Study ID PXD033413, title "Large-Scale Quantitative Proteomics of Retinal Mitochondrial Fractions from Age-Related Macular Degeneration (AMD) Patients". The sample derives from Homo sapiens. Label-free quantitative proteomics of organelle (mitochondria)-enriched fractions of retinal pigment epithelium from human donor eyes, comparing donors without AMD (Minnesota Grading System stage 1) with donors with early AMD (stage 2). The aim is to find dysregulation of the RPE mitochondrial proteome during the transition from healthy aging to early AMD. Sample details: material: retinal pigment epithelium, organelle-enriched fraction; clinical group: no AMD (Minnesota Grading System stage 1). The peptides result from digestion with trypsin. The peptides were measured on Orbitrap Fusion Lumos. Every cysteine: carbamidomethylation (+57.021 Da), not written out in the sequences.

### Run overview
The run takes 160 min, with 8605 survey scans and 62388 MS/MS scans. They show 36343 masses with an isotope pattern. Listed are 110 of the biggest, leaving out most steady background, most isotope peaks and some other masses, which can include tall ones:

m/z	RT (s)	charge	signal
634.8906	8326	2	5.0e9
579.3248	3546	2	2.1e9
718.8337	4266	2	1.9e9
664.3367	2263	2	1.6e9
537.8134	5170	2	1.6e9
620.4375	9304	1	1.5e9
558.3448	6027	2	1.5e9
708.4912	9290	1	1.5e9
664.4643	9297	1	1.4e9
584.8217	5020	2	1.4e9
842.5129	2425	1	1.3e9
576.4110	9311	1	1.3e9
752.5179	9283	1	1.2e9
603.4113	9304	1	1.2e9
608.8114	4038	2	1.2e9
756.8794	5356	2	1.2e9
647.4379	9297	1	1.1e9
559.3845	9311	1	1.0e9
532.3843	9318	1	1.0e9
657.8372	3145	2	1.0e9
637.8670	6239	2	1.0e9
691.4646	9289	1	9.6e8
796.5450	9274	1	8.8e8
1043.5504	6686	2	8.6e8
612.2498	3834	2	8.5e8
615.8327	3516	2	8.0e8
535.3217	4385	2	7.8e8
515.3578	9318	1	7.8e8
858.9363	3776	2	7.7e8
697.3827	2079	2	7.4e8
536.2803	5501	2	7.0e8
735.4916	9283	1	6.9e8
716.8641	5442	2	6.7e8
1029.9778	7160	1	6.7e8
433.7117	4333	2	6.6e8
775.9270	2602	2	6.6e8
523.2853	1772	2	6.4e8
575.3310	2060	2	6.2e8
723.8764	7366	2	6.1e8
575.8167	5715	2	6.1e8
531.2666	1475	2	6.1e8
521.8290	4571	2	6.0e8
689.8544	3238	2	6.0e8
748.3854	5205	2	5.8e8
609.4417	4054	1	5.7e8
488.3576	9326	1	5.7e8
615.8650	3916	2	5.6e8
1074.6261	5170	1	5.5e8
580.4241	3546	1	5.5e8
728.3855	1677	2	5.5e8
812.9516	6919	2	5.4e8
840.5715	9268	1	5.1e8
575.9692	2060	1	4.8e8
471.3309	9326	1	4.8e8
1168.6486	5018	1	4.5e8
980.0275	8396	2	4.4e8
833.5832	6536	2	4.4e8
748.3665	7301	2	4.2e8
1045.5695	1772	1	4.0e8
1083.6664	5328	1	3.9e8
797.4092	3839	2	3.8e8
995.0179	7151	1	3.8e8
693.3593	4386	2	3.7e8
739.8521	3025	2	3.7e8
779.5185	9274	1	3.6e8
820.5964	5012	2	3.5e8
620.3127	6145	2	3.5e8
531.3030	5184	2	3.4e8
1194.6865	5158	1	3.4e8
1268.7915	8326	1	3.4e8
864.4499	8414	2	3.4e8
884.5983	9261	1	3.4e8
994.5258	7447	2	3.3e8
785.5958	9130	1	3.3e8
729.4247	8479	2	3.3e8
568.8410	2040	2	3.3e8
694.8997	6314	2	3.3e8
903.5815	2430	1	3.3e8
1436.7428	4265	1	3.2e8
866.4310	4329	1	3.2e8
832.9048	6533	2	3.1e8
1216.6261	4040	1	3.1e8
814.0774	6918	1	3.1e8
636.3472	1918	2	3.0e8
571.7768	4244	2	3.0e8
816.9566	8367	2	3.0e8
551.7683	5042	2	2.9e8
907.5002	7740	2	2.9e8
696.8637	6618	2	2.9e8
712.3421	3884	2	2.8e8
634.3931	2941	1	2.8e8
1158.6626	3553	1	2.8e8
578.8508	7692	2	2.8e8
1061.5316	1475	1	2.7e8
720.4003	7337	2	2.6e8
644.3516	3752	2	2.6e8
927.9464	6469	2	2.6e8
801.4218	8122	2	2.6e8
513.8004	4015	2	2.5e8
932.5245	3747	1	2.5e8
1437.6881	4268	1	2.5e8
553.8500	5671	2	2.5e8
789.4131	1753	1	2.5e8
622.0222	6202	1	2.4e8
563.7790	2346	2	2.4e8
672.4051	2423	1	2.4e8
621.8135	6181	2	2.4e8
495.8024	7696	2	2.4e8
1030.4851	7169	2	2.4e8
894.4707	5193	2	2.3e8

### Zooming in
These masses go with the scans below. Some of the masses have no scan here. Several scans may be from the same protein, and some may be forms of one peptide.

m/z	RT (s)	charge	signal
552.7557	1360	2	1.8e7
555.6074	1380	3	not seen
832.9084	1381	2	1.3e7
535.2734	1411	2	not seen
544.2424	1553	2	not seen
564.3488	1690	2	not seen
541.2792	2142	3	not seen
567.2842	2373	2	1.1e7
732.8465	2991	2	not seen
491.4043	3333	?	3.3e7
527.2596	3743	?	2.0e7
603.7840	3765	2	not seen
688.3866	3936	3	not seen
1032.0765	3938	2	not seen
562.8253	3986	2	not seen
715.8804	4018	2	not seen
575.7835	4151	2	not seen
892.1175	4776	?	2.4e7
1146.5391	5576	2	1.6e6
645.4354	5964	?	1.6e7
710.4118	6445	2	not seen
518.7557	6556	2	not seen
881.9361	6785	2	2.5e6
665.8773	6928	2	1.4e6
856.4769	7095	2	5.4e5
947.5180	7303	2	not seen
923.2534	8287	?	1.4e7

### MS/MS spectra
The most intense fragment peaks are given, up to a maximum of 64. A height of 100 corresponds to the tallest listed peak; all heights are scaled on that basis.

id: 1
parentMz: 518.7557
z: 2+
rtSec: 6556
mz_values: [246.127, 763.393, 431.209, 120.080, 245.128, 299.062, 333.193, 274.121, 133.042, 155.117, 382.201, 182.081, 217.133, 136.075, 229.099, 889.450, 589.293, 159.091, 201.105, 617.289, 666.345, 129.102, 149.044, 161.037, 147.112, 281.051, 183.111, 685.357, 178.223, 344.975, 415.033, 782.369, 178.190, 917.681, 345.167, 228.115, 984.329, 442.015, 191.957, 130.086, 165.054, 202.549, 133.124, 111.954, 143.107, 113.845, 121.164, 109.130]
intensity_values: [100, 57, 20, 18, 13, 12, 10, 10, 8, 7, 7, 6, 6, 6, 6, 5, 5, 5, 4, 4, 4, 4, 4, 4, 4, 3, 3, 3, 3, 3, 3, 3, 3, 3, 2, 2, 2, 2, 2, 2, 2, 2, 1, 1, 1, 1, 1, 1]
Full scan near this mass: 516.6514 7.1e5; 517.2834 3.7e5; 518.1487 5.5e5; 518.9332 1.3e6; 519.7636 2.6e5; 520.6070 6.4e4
Likeliest peptide: CIPFWWK, probability 90%
From: Prolow-density lipoprotein receptor-related protein 1 (LRP1, Q07954) (or a close relative)
Fragment matches: 246.13 a2, 763.39 y5, 431.21 int. PFW, 120.08 imm F, 245.13 int. PF, 333.19 y2, 274.12 b2, 133.04 a1, 382.20 y5²⁺, 217.13 int. PF-CO, 159.09 imm W, 617.29 int. PFWW, 666.35 y4, 129.10 y1-H2O, 147.11 y1, 130.09 y1-NH3

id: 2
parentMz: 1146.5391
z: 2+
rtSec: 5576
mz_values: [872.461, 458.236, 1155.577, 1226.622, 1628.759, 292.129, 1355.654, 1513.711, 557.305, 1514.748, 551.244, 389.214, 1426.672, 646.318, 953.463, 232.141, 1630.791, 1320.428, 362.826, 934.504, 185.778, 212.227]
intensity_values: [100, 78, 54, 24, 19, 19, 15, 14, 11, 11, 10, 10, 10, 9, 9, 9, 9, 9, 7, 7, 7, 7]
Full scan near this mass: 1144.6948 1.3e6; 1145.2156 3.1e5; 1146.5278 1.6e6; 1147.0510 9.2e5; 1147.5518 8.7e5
Likeliest peptide: SAYQTIDSAEAPADPFAVPEGR, probability 99%
From: Type-1 angiotensin II receptor-associated protein (AGTRAP, Q6RW13)
Fragment matches: 872.46 y8, 458.24 y4, 1155.58 y11, 1226.62 y12, 1628.76 y16, 292.13 int. YQ, 1355.65 y13, 1513.71 y15, 557.31 y5, 551.24 b5, 1426.67 y14, 646.32 b6-H2O, 232.14 y2

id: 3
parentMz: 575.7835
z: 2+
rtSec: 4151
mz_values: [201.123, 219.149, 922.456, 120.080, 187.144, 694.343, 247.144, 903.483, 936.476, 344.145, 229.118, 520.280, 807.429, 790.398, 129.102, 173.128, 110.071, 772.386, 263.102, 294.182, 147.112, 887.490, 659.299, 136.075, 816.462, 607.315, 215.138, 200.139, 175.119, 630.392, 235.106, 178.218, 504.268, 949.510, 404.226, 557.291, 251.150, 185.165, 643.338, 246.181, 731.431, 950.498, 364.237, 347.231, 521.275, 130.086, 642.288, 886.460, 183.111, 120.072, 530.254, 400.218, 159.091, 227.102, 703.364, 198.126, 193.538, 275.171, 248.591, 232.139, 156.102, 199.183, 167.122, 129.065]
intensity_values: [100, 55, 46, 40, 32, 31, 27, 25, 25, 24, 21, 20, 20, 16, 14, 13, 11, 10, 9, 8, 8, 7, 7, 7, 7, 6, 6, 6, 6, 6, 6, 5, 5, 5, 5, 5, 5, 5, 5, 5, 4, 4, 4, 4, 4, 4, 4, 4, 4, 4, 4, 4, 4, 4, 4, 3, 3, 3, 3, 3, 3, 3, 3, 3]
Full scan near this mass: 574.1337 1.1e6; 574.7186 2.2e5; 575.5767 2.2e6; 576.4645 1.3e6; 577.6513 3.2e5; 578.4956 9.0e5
Likeliest peptide: DIDISSPEFK, probability 99%
From: Neuroblast differentiation-associated protein AHNAK (AHNAK, Q09666)
Fragment matches: 201.12 a2, 922.46 y8, 120.08 imm F, 694.34 y6, 344.15 b3, 229.12 b2, 520.28 y4, 807.43 y7, 790.40 y7-NH3, 129.10 y1-H2O, 294.18 y2, 147.11 y1, 607.32 y5, 130.09 y1-NH3, 227.10 int. PE

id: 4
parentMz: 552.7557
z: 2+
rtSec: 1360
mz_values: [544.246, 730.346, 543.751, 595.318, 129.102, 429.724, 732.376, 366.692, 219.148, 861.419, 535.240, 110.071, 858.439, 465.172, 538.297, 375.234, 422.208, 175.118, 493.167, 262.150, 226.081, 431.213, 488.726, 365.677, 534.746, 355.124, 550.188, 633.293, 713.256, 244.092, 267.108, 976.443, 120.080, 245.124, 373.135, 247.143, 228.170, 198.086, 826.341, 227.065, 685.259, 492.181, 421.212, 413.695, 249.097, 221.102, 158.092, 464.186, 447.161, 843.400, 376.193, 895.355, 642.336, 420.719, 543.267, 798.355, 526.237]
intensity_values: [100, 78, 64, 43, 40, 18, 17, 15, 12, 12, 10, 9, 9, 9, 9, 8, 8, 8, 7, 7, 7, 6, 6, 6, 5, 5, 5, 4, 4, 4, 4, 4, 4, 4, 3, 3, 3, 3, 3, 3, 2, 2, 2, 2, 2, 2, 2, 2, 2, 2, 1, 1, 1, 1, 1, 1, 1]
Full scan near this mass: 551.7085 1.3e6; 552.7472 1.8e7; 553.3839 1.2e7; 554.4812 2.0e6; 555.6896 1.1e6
Likeliest peptide: QDEHGYISR, probability 99%
From: Heat shock protein beta-1 (HSPB1, P04792)
Fragment matches: 544.25 prec-NH3²⁺, 543.75 prec-H2O²⁺, 595.32 y5, 732.38 y6, 366.69 y6²⁺, 861.42 y7, 110.07 imm H, 538.30 y4, 375.23 y3, 422.21 y7-H2O²⁺, 175.12 y1, 493.17 b4-NH3, 262.15 y2, 226.08 b2-H2O, 431.21 y7²⁺, 488.73 y8²⁺, 355.12 b3-H2O, 550.19 b5-NH3, 713.26 b6-NH3, 244.09 b2, 267.11 int. EH, 976.44 y8, 245.12 y2-NH3, 373.14 b3, 826.34 b7-NH3, 227.07 b2-NH3, 492.18 b4-H2O, 249.10 int. EH-H2O, 158.09 y1-NH3
Apparently also in the isolation window: FVKPGAENSR (2+, m/z 552.79): 247.14 b2, 376.19 y3, 633.29 y6, 730.35 y7, 858.44 y8

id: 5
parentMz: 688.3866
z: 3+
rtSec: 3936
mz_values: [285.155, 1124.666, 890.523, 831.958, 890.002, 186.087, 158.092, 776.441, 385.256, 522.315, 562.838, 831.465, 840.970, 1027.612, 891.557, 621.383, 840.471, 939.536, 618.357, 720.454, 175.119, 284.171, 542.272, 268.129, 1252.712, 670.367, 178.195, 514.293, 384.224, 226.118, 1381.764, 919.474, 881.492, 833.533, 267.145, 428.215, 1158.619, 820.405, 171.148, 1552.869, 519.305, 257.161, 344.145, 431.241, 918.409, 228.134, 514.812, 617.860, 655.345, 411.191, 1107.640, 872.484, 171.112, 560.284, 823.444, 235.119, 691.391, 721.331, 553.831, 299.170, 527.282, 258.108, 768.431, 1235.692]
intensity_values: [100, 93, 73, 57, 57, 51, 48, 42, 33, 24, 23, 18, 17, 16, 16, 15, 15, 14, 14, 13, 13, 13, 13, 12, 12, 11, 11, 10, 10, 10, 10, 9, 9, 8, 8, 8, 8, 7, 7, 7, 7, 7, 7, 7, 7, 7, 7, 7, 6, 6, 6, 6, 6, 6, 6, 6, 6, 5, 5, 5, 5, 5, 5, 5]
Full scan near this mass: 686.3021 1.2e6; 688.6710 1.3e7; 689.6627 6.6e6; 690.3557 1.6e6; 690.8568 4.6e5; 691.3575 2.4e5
Likeliest peptide: NAVVQGLEQPHGLVVHPLR, probability 99%
From: Prolow-density lipoprotein receptor-related protein 1 (LRP1, Q07954)
Fragment matches: 285.16 b3, 1124.67 y10, 831.96 y15-NH3²⁺, 890.00 y16²⁺, 186.09 b2, 158.09 a2, 776.44 y14²⁺, 385.26 y3, 522.32 y4, 562.84 y10²⁺, 831.47 y15-H2O²⁺, 840.97 y15²⁺ iso1, 1027.61 y9, 621.38 y5, 840.47 y15²⁺, 939.54 y17²⁺, 618.36 y11-NH3²⁺, 720.45 y6, 175.12 y1, 268.13 b3-NH3, 384.22 b4, 226.12 int. QP, 1381.76 y12, 881.49 y16-NH3²⁺, 833.53 y7, 267.15 b3-H2O, 428.22 int. QGLE, 257.16 a3, 228.13 int. VQ, 1107.64 y10-NH3, 171.11 int. AV, 235.12 int. PH, 691.39 y12²⁺, 299.17 int. QGL, 258.11 int. EQ, 1235.69 y11-NH3

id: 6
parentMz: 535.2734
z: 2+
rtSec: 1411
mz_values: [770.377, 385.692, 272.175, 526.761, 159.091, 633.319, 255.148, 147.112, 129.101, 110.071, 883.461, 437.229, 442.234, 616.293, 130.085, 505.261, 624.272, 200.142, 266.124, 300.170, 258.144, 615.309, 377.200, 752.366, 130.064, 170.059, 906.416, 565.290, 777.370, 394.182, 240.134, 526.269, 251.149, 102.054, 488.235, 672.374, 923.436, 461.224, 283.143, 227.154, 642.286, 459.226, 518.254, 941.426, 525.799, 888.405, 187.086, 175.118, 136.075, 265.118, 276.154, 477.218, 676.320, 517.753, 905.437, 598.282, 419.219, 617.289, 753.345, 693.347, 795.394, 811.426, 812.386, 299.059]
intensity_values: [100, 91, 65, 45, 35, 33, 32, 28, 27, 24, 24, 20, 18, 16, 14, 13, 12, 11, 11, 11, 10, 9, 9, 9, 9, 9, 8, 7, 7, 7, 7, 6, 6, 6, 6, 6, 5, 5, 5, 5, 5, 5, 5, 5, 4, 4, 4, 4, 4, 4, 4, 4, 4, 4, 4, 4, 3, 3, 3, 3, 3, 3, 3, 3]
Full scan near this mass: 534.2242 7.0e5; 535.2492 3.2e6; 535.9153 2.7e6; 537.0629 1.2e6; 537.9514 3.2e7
Likeliest peptide: WLHQQTEK, probability 99%
From: UDP-glucose:glycoprotein glucosyltransferase 1 (UGGT1, Q9NYU2)
Fragment matches: 770.38 y6, 385.69 y6²⁺, 272.18 a2, 526.76 prec-NH3²⁺, 159.09 imm W, 633.32 y5, 147.11 y1, 129.10 y1-H2O, 110.07 imm H, 883.46 y7, 437.23 b3, 442.23 y7²⁺, 616.29 y5-NH3, 130.09 y1-NH3, 505.26 y4, 266.12 int. HQ, 300.17 b2, 258.14 y2-H2O, 615.31 y5-H2O, 377.20 y3, 752.37 y6-H2O, 906.42 b7-NH3, 565.29 b4, 777.37 b6-NH3, 394.18 int. HQQ, 526.27 prec-H2O²⁺, 251.15 int. LH, 102.05 imm E, 488.24 y4-NH3, 923.44 b7, 283.14 b4²⁺, 276.15 y2, 676.32 b5-NH3, 419.22 b3-H2O, 753.35 y6-NH3, 693.35 b5

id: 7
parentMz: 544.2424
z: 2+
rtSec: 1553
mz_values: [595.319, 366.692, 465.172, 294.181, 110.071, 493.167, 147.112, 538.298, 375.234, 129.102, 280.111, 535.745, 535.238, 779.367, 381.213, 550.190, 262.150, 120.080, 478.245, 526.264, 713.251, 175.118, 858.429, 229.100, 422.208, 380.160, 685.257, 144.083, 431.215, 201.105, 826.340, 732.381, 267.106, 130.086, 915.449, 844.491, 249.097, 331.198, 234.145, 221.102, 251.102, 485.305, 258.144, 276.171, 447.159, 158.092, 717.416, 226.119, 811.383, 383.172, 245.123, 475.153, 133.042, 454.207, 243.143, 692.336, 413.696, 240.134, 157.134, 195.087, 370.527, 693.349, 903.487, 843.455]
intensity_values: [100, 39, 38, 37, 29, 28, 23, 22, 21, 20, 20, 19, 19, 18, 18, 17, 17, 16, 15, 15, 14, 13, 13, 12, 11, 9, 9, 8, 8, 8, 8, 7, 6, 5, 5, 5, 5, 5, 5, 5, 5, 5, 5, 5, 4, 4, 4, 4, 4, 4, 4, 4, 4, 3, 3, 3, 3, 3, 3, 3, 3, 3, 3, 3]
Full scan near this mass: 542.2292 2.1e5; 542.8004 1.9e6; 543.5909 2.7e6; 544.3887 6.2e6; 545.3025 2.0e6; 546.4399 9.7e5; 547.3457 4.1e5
Against scan 4, the neutral mass is about 17.03 Da lighter. The peaks in common include scan 4's y1, y2, y3, y4, y5, y6, y6²⁺ and y7²⁺.
Likeliest peptide: [Gln->pyro-Glu]-QDEHGYISR, probability 99%
From: Heat shock protein beta-1 (HSPB1, P04792)
Fragment matches: 595.32 y5, 366.69 y6²⁺, 465.17 a4, 110.07 imm H, 493.17 b4, 538.30 y4, 375.23 y3, 535.75 prec-H2O²⁺ iso1, 535.24 prec-H2O²⁺, 550.19 b5, 262.15 y2, 713.25 b6, 175.12 y1, 422.21 y7-H2O²⁺, 685.26 a6, 431.22 y7²⁺, 826.34 b7, 732.38 y6, 267.11 int. EH, 249.10 int. EH-H2O, 158.09 y1-NH3, 245.12 y2-NH3, 475.15 b4-H2O, 195.09 int. HG

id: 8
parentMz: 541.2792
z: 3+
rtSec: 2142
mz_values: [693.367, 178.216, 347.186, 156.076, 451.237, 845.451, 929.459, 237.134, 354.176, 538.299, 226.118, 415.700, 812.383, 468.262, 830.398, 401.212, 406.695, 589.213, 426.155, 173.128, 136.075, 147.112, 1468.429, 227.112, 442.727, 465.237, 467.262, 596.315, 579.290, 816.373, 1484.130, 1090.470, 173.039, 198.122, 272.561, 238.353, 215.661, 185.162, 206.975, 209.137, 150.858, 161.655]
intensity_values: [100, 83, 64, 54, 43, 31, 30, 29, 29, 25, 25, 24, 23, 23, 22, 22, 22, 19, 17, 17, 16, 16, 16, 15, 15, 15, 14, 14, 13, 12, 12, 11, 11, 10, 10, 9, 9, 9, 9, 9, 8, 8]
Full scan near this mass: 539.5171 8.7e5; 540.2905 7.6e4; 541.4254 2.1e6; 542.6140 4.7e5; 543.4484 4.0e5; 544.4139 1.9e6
Likeliest peptide: CGAHYKLVPQQLAH, probability 99%
From: Cytochrome c oxidase subunit 5B, mitochondrial (COX5B, P10606)
Fragment matches: 693.37 y6, 347.19 y6²⁺, 156.08 y1, 451.24 y4-NH3, 929.46 b8, 354.18 int. PQQ, 538.30 int. PQQLA, 226.12 y4-NH3²⁺, 415.70 b7²⁺, 812.38 b7-H2O, 468.26 y4, 830.40 b7, 406.70 b7-H2O²⁺, 589.21 b5, 426.16 b4, 136.08 imm Y, 227.11 y2, 465.24 b8²⁺, 467.26 int. PQQL, 596.32 y5, 579.29 y5-NH3

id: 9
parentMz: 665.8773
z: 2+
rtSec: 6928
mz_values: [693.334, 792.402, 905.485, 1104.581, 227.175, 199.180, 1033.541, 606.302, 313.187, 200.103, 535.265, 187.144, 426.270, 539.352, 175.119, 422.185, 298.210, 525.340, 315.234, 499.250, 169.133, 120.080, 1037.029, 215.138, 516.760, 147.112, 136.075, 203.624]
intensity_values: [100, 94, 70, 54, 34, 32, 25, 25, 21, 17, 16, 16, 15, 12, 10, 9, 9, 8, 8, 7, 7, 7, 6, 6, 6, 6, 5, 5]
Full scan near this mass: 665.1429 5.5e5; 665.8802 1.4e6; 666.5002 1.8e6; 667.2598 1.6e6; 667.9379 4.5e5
Likeliest peptide: LLAQLVSALCSR, probability 99%
From: Aquaporin-11 (AQP11, Q8NBQ7)
Fragment matches: 693.33 y6, 792.40 y7, 905.49 y8, 1104.58 y10, 227.18 b2, 199.18 a2, 1033.54 y9, 606.30 y5, 313.19 int. LAQ, 200.10 int. AQ, 535.27 y4, 426.27 b4, 539.35 b5, 175.12 y1, 422.19 y3, 298.21 b3

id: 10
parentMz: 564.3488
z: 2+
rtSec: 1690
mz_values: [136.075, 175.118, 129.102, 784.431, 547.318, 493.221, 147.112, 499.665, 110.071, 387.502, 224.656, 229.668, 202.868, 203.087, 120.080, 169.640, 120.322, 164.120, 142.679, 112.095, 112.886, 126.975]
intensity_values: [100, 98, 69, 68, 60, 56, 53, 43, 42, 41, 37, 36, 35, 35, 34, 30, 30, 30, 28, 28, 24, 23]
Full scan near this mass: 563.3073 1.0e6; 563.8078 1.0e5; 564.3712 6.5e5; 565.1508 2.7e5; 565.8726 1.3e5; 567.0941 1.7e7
Likeliest peptide: no confident match

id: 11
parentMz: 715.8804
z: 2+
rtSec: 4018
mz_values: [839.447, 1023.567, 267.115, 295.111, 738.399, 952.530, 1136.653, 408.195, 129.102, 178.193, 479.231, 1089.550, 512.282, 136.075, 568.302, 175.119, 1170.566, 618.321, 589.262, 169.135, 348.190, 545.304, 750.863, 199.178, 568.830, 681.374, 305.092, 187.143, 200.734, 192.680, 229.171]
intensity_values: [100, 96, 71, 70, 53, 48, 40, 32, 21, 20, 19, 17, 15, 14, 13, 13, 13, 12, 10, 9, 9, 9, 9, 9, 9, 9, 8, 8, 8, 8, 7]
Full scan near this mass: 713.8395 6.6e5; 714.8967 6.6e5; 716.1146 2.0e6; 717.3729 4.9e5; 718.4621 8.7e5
Likeliest peptide: MYIALTGLQHAGR, probability 99%
From: Complex I assembly factor ACAD9, mitochondrial (ACAD9, Q9H845)
Fragment matches: 839.45 y8, 1023.57 y10, 267.12 a2, 295.11 b2, 738.40 y7, 952.53 y9, 1136.65 y11, 408.20 b3, 479.23 b4, 136.08 imm Y, 175.12 y1, 348.19 int. YIA, 568.83 y11²⁺, 681.37 y6

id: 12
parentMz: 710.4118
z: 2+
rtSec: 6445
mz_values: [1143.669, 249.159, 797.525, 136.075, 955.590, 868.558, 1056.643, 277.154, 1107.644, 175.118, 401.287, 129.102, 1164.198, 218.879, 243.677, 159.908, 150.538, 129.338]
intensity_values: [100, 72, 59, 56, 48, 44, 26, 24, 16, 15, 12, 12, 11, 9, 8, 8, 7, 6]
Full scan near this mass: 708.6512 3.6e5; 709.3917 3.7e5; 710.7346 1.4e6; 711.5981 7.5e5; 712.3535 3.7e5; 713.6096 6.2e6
Likeliest peptide: LYSTSASPLVLLR, probability 99%
From: Ubiquinone biosynthesis monooxygenase COQ6, mitochondrial (COQ6, Q9Y2Z9)
Fragment matches: 1143.67 y11, 249.16 a2, 797.53 y7, 136.08 imm Y, 955.59 y9, 868.56 y8, 1056.64 y10, 277.15 b2, 175.12 y1, 401.29 y3

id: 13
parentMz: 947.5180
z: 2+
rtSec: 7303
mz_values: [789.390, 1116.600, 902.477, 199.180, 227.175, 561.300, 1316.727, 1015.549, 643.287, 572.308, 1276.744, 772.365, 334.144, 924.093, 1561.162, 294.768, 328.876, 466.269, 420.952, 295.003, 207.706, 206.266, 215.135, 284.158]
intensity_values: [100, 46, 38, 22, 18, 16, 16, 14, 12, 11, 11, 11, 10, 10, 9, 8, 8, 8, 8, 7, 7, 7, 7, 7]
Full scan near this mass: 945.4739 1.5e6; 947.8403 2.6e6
Likeliest peptide: LIYSTSITLLPMSNNVK, probability 90%
From: NADH-ubiquinone oxidoreductase chain 2 (MT-ND2, P03891)
Fragment matches: 789.39 y7, 1116.60 y10, 902.48 y8, 199.18 a2, 227.18 b2, 561.30 y5, 1316.73 y12, 1015.55 y9, 643.29 int. PMSNNV, 772.37 y7-NH3

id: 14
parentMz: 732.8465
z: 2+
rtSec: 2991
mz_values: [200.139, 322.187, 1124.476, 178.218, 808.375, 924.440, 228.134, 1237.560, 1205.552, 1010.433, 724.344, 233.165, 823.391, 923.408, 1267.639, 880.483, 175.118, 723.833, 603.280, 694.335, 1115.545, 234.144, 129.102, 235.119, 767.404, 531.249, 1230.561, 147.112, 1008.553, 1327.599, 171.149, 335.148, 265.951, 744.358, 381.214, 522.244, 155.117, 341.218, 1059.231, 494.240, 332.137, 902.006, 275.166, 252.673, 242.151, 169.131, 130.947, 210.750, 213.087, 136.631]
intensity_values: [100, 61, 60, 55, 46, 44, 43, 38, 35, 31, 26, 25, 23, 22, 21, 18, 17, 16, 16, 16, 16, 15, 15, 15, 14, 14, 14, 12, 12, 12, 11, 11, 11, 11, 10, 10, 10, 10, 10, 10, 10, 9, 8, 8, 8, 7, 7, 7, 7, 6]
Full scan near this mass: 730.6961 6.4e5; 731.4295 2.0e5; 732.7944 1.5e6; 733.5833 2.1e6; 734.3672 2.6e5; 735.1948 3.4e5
Likeliest peptide: NIINSDGGPYVCR, probability 99%
From: Neural cell adhesion molecule 2 (NCAM2, O15394)
Fragment matches: 200.14 a2, 1124.48 y10, 808.38 y7, 228.13 b2, 1237.56 y11, 1010.43 y9, 923.41 y8, 175.12 y1, 694.34 y5, 335.15 y2, 341.22 b3

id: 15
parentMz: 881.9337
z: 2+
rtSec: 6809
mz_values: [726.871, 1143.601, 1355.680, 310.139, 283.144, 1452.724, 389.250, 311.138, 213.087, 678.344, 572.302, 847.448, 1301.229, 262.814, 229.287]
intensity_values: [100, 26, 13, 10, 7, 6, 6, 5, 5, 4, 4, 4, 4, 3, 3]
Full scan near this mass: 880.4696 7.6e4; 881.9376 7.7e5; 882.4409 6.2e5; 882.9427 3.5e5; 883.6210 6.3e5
Likeliest peptide: FYPPDPAQLTEDITR, probability 90%
From: Band 4.1-like protein 1 (EPB41L1, Q9H4G0) (or a close relative)
Fragment matches: 726.87 y13²⁺, 1143.60 y10, 1355.68 y12, 310.14 int. PPD, 283.14 a2, 1452.72 y13, 389.25 y3, 311.14 b2, 213.09 int. PD, 678.34 y12²⁺, 572.30 y10²⁺, 847.45 y7

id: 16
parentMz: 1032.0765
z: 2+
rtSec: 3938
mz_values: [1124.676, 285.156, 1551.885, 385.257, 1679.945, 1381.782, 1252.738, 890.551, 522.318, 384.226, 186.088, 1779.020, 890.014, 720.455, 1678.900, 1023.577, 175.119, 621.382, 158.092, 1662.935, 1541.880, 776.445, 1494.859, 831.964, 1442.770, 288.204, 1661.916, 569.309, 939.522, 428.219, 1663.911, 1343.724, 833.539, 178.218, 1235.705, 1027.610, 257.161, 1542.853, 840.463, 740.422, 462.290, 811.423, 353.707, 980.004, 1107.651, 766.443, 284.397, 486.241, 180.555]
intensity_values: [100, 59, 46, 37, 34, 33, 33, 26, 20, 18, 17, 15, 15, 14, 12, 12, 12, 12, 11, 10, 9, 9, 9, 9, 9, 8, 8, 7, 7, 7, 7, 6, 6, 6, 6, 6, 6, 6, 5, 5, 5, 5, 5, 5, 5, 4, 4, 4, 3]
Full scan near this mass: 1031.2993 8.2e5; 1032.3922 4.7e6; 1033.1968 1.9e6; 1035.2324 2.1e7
The same neutral mass as scan 5, in a different charge state and at about the same time. Shared peaks include that scan's y7, y9, y10, y12, y14²⁺, y15²⁺, y16²⁺ and y17²⁺.
Likeliest peptide: NAVVQGLEQPHGLVVHPLR, probability 99%
From: Prolow-density lipoprotein receptor-related protein 1 (LRP1, Q07954)
Fragment matches: 1124.68 y10, 285.16 b3, 1551.89 y14, 385.26 y3, 1679.95 y15, 1381.78 y12, 1252.74 y11, 890.55 y8, 522.32 y4, 384.23 b4, 186.09 b2, 1779.02 y16, 890.01 y16²⁺, 720.46 y6, 1678.90 b16, 1023.58 prec-NH3²⁺, 175.12 y1, 621.38 y5, 158.09 a2, 1662.94 y15-NH3, 776.45 y14²⁺, 1494.86 y13, 831.96 y15-NH3²⁺, 1442.77 b14, 288.20 y2, 1661.92 y15-H2O, 569.31 b6, 939.52 y17²⁺, 1343.72 b13, 833.54 y7, 1235.71 y11-NH3, 1027.61 y9, 257.16 a3, 840.46 y15²⁺, 811.42 b8, 1107.65 y10-NH3

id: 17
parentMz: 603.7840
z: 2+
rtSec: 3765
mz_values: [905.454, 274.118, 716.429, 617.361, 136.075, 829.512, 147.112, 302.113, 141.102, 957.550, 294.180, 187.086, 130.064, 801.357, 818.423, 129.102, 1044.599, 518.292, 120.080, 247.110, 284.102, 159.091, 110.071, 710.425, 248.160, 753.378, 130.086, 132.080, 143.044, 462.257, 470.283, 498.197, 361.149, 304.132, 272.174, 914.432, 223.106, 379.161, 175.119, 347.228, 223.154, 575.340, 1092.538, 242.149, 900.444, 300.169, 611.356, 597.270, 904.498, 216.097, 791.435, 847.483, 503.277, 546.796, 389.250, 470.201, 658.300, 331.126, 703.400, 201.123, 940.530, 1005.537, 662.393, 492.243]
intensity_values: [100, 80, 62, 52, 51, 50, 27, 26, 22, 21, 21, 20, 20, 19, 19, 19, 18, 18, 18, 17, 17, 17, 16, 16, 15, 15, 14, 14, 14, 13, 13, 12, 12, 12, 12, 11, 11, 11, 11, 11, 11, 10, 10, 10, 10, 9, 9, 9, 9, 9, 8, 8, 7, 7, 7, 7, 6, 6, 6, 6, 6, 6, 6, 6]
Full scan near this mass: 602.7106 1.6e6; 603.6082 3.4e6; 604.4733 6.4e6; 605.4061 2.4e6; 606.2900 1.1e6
Likeliest peptide: DWSDQIDVTK, probability 99%
From: Visual pigment-like receptor peropsin (RRH, O14718)
Fragment matches: 905.45 y8, 274.12 a2, 147.11 y1, 302.11 b2, 818.42 y7, 129.10 y1-H2O, 284.10 b2-H2O, 159.09 imm W, 248.16 y2, 130.09 y1-NH3, 462.26 y4, 361.15 a3, 347.23 y3, 575.34 y5, 331.13 int. SDQ, 703.40 y6
Apparently also in the isolation window: YSQLVVETIR (2+, m/z 604.34): 175.12 y1, 379.16 b3, 389.25 y3, 492.24 b4, 518.29 y4, 617.36 y5, 716.43 y6, 829.51 y7, 1044.60 y9

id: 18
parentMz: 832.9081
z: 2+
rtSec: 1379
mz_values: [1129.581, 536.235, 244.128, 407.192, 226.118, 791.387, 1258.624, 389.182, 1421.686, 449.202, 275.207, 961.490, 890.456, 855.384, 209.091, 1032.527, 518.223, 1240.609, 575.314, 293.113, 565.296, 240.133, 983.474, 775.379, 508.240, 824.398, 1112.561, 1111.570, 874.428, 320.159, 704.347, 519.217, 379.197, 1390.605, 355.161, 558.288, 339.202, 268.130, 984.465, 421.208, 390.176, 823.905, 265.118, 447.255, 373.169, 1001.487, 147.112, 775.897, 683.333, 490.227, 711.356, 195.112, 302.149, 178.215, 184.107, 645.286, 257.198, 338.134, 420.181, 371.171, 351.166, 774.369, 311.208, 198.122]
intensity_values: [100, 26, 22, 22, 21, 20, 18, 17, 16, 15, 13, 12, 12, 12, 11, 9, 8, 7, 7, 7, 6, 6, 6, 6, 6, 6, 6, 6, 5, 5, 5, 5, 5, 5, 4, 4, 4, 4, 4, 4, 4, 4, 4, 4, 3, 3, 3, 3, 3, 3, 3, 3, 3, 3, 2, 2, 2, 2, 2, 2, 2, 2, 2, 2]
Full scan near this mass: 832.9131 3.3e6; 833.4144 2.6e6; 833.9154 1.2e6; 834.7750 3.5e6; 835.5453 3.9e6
Likeliest peptide: DKYEPAAVSEQGDKK, probability 99%
From: Sodium/potassium-transporting ATPase subunit alpha-1 (ATP1A1, P05023)
Fragment matches: 1129.58 y11, 536.24 b4, 244.13 b2, 407.19 b3, 226.12 b2-H2O, 791.39 y7, 1258.62 y12, 389.18 b3-H2O, 1421.69 y13, 275.21 y2, 961.49 y9, 890.46 y8, 1032.53 y10, 518.22 b4-H2O, 1240.61 y12-H2O, 575.31 y5, 293.11 int. YE, 565.30 y11²⁺, 240.13 int. PAA, 508.24 a4, 824.40 prec-NH3²⁺, 1112.56 y11-NH3, 1111.57 y11-H2O, 874.43 b8, 379.20 a3, 1390.61 b13, 558.29 y5-NH3, 339.20 int. PAAV, 421.21 int. KYE, 823.91 prec-H2O²⁺, 265.12 int. YE-CO, 447.26 y4, 147.11 y1, 257.20 y2-H2O

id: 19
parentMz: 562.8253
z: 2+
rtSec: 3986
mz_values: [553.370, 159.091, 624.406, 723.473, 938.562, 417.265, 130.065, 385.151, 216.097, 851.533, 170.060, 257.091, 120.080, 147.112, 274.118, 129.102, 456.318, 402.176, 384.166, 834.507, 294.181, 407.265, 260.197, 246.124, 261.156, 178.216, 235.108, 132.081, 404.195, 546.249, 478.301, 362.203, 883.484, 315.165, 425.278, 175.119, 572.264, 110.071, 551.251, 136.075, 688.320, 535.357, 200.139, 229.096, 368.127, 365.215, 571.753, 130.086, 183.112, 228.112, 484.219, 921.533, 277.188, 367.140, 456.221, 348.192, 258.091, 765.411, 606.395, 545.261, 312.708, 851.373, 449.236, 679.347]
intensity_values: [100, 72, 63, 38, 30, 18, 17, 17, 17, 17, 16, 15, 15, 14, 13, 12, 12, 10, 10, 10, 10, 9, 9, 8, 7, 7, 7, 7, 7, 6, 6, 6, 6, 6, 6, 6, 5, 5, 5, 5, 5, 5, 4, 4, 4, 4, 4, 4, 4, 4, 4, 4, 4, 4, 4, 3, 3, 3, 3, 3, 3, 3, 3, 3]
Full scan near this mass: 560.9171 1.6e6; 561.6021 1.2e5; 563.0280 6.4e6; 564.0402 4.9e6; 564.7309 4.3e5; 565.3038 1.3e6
Likeliest peptide: WSQVAPPVLK, probability 99%
From: ER membrane protein complex subunit 1 (EMC1, Q8N766)
Fragment matches: 553.37 y5, 159.09 imm W, 624.41 y6, 723.47 y7, 938.56 y9, 385.15 b3-NH3, 216.10 int. SQ, 851.53 y8, 147.11 y1, 274.12 b2, 129.10 y1-H2O, 456.32 y4, 402.18 b3, 384.17 b3-H2O, 834.51 y8-NH3, 294.18 int. PPV, 407.27 int. PPVL, 260.20 y2, 246.12 a2, 315.17 int. SQV, 365.22 int. VAPP, 130.09 y1-NH3, 484.22 b4-NH3, 921.53 y9-NH3, 277.19 y5²⁺, 312.71 y6²⁺

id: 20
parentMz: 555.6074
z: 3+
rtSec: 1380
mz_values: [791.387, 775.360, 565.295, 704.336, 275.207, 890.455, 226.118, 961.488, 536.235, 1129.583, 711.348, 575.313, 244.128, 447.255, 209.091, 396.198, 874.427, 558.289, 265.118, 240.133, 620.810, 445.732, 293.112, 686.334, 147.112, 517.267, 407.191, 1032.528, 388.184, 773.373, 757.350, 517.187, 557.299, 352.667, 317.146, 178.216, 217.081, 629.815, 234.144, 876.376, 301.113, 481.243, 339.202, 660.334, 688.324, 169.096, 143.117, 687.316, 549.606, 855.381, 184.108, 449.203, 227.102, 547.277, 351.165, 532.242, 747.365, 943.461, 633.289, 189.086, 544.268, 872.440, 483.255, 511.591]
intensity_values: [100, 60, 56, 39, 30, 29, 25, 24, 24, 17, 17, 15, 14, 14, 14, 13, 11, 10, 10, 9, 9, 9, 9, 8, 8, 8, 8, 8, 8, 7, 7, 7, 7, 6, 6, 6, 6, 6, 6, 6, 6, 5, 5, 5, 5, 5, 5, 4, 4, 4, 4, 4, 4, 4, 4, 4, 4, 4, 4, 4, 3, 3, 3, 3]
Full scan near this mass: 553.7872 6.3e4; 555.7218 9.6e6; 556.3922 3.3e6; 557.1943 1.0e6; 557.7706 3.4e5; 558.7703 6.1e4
Same neutral mass as scan 18, in a different charge state and at about the same time. The peaks in common include scan 18's y4, y5, y7, y8, y9, y10, y11 and y11²⁺.
Likeliest peptide: DKYEPAAVSEQGDKK, probability 99%
From: Sodium/potassium-transporting ATPase subunit alpha-1 (ATP1A1, P05023)
Fragment matches: 791.39 y7, 775.36 b7, 565.30 y11²⁺, 275.21 y2, 890.46 y8, 226.12 b2-H2O, 961.49 y9, 536.24 b4, 1129.58 y11, 711.35 y13²⁺, 575.31 y5, 244.13 b2, 447.26 y4, 396.20 y7²⁺, 874.43 b8, 558.29 y5-NH3, 265.12 int. YE-CO, 240.13 int. PAA, 620.81 y12-H2O²⁺, 445.73 y8²⁺, 293.11 int. YE, 147.11 y1, 517.27 y14³⁺, 407.19 b3, 1032.53 y10, 388.18 b7²⁺, 773.37 y7-H2O, 757.35 b7-H2O, 557.30 y5-H2O, 352.67 b6²⁺, 317.15 b5²⁺, 217.08 int. SE, 629.82 y12²⁺, 301.11 int. QGD, 339.20 int. PAAV, 169.10 int. PA, 549.61 prec-H2O³⁺, 227.10 b2-NH3, 747.37 a7, 633.29 b5, 189.09 int. SE-CO, 872.44 y8-H2O

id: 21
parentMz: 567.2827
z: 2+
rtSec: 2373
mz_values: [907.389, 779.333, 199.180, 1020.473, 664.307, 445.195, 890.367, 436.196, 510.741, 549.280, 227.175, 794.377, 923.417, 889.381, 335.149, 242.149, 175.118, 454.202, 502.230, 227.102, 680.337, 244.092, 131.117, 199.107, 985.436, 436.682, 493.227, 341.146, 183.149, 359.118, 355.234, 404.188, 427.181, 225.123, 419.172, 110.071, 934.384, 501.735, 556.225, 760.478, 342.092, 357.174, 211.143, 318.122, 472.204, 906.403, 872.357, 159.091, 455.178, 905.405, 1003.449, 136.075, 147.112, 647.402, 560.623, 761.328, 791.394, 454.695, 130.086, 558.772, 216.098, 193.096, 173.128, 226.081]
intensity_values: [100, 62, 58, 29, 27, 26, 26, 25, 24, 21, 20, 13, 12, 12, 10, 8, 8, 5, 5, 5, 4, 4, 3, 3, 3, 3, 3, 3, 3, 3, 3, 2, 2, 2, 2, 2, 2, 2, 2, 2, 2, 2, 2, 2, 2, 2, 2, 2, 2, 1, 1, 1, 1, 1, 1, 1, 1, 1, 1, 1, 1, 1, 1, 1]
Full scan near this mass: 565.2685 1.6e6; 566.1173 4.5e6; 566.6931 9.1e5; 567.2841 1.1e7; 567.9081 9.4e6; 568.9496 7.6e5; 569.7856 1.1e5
Likeliest peptide: ILQDDLTCR, probability 99%
From: Prolow-density lipoprotein receptor-related protein 1 (LRP1, Q07954)
Fragment matches: 907.39 y7, 779.33 y6, 199.18 a2, 1020.47 y8, 664.31 y5, 445.20 y7-H2O²⁺, 890.37 y7-NH3, 436.20 y3, 510.74 y8²⁺, 549.28 y4, 227.18 b2, 889.38 y7-H2O, 335.15 y2, 242.15 int. LQ, 175.12 y1, 454.20 y7²⁺, 502.23 y8-NH3²⁺, 244.09 int. QD, 359.12 int. QDD, 355.23 b3, 419.17 y3-NH3, 501.74 y8-H2O²⁺, 357.17 int. LQD, 318.12 y2-NH3, 472.20 int. LQDD, 1003.45 y8-NH3, 761.33 y6-H2O, 558.77 prec-NH3²⁺, 216.10 int. QD-CO

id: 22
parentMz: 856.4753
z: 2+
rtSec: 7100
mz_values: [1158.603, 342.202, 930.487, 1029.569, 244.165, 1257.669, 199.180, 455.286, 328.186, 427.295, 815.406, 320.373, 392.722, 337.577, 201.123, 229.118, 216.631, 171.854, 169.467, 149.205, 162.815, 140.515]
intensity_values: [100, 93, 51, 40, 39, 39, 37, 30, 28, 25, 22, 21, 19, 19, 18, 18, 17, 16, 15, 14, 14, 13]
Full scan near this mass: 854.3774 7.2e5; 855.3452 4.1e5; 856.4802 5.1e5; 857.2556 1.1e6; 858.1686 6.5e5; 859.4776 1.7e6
Likeliest peptide: LLDLVEVNSSVLADPK, probability 90%
From: Methionyl-tRNA formyltransferase, mitochondrial (MTFMT, Q96DP5)
Fragment matches: 1158.60 y11, 342.20 b3, 930.49 y9, 244.17 y2, 1257.67 y12, 199.18 a2, 455.29 b4, 328.19 int. DLV, 427.30 a4, 201.12 int. LD-CO, 229.12 int. LD

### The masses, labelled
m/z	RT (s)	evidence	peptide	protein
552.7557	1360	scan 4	QDEHGYISR	HSPB1
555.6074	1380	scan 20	DKYEPAAVSEQGDKK	ATP1A1
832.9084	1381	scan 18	DKYEPAAVSEQGDKK	ATP1A1
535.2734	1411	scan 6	WLHQQTEK	UGGT1
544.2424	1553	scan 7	[Gln->pyro-Glu]-QDEHGYISR	HSPB1
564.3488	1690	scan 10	not assigned	-
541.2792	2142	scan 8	CGAHYKLVPQQLAH	COX5B
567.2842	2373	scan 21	ILQDDLTCR	LRP1
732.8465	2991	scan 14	NIINSDGGPYVCR	NCAM2
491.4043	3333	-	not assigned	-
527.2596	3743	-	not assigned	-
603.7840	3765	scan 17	DWSDQIDVTK	RRH
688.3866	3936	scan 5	NAVVQGLEQPHGLVVHPLR	LRP1
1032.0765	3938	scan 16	NAVVQGLEQPHGLVVHPLR	LRP1
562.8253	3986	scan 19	WSQVAPPVLK	EMC1
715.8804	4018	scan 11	MYIALTGLQHAGR	ACAD9
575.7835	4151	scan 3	DIDISSPEFK	AHNAK
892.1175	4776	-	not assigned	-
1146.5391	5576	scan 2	SAYQTIDSAEAPADPFAVPEGR	AGTRAP
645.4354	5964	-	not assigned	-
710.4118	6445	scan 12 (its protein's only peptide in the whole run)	LYSTSASPLVLLR	COQ6 (rests on one peptide)
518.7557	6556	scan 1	CIPFWWK	LRP1 (or a close relative)
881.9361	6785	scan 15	FYPPDPAQLTEDITR	EPB41L1 (or a close relative)
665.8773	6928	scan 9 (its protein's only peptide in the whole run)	LLAQLVSALCSR	AQP11 (rests on one peptide)
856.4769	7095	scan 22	LLDLVEVNSSVLADPK	MTFMT
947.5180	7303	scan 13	LIYSTSITLLPMSNNVK	MT-ND2
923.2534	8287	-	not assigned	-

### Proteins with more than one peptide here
- Scans 1, 5, 16 and 21: 3 peptides of Prolow-density lipoprotein receptor-related protein 1 (LRP1, Q07954). These scans cover residues 1695-1713, 2510-2518 and 3346-3352 of its 4544 residues. 1 of the peptides could also come from a close relative.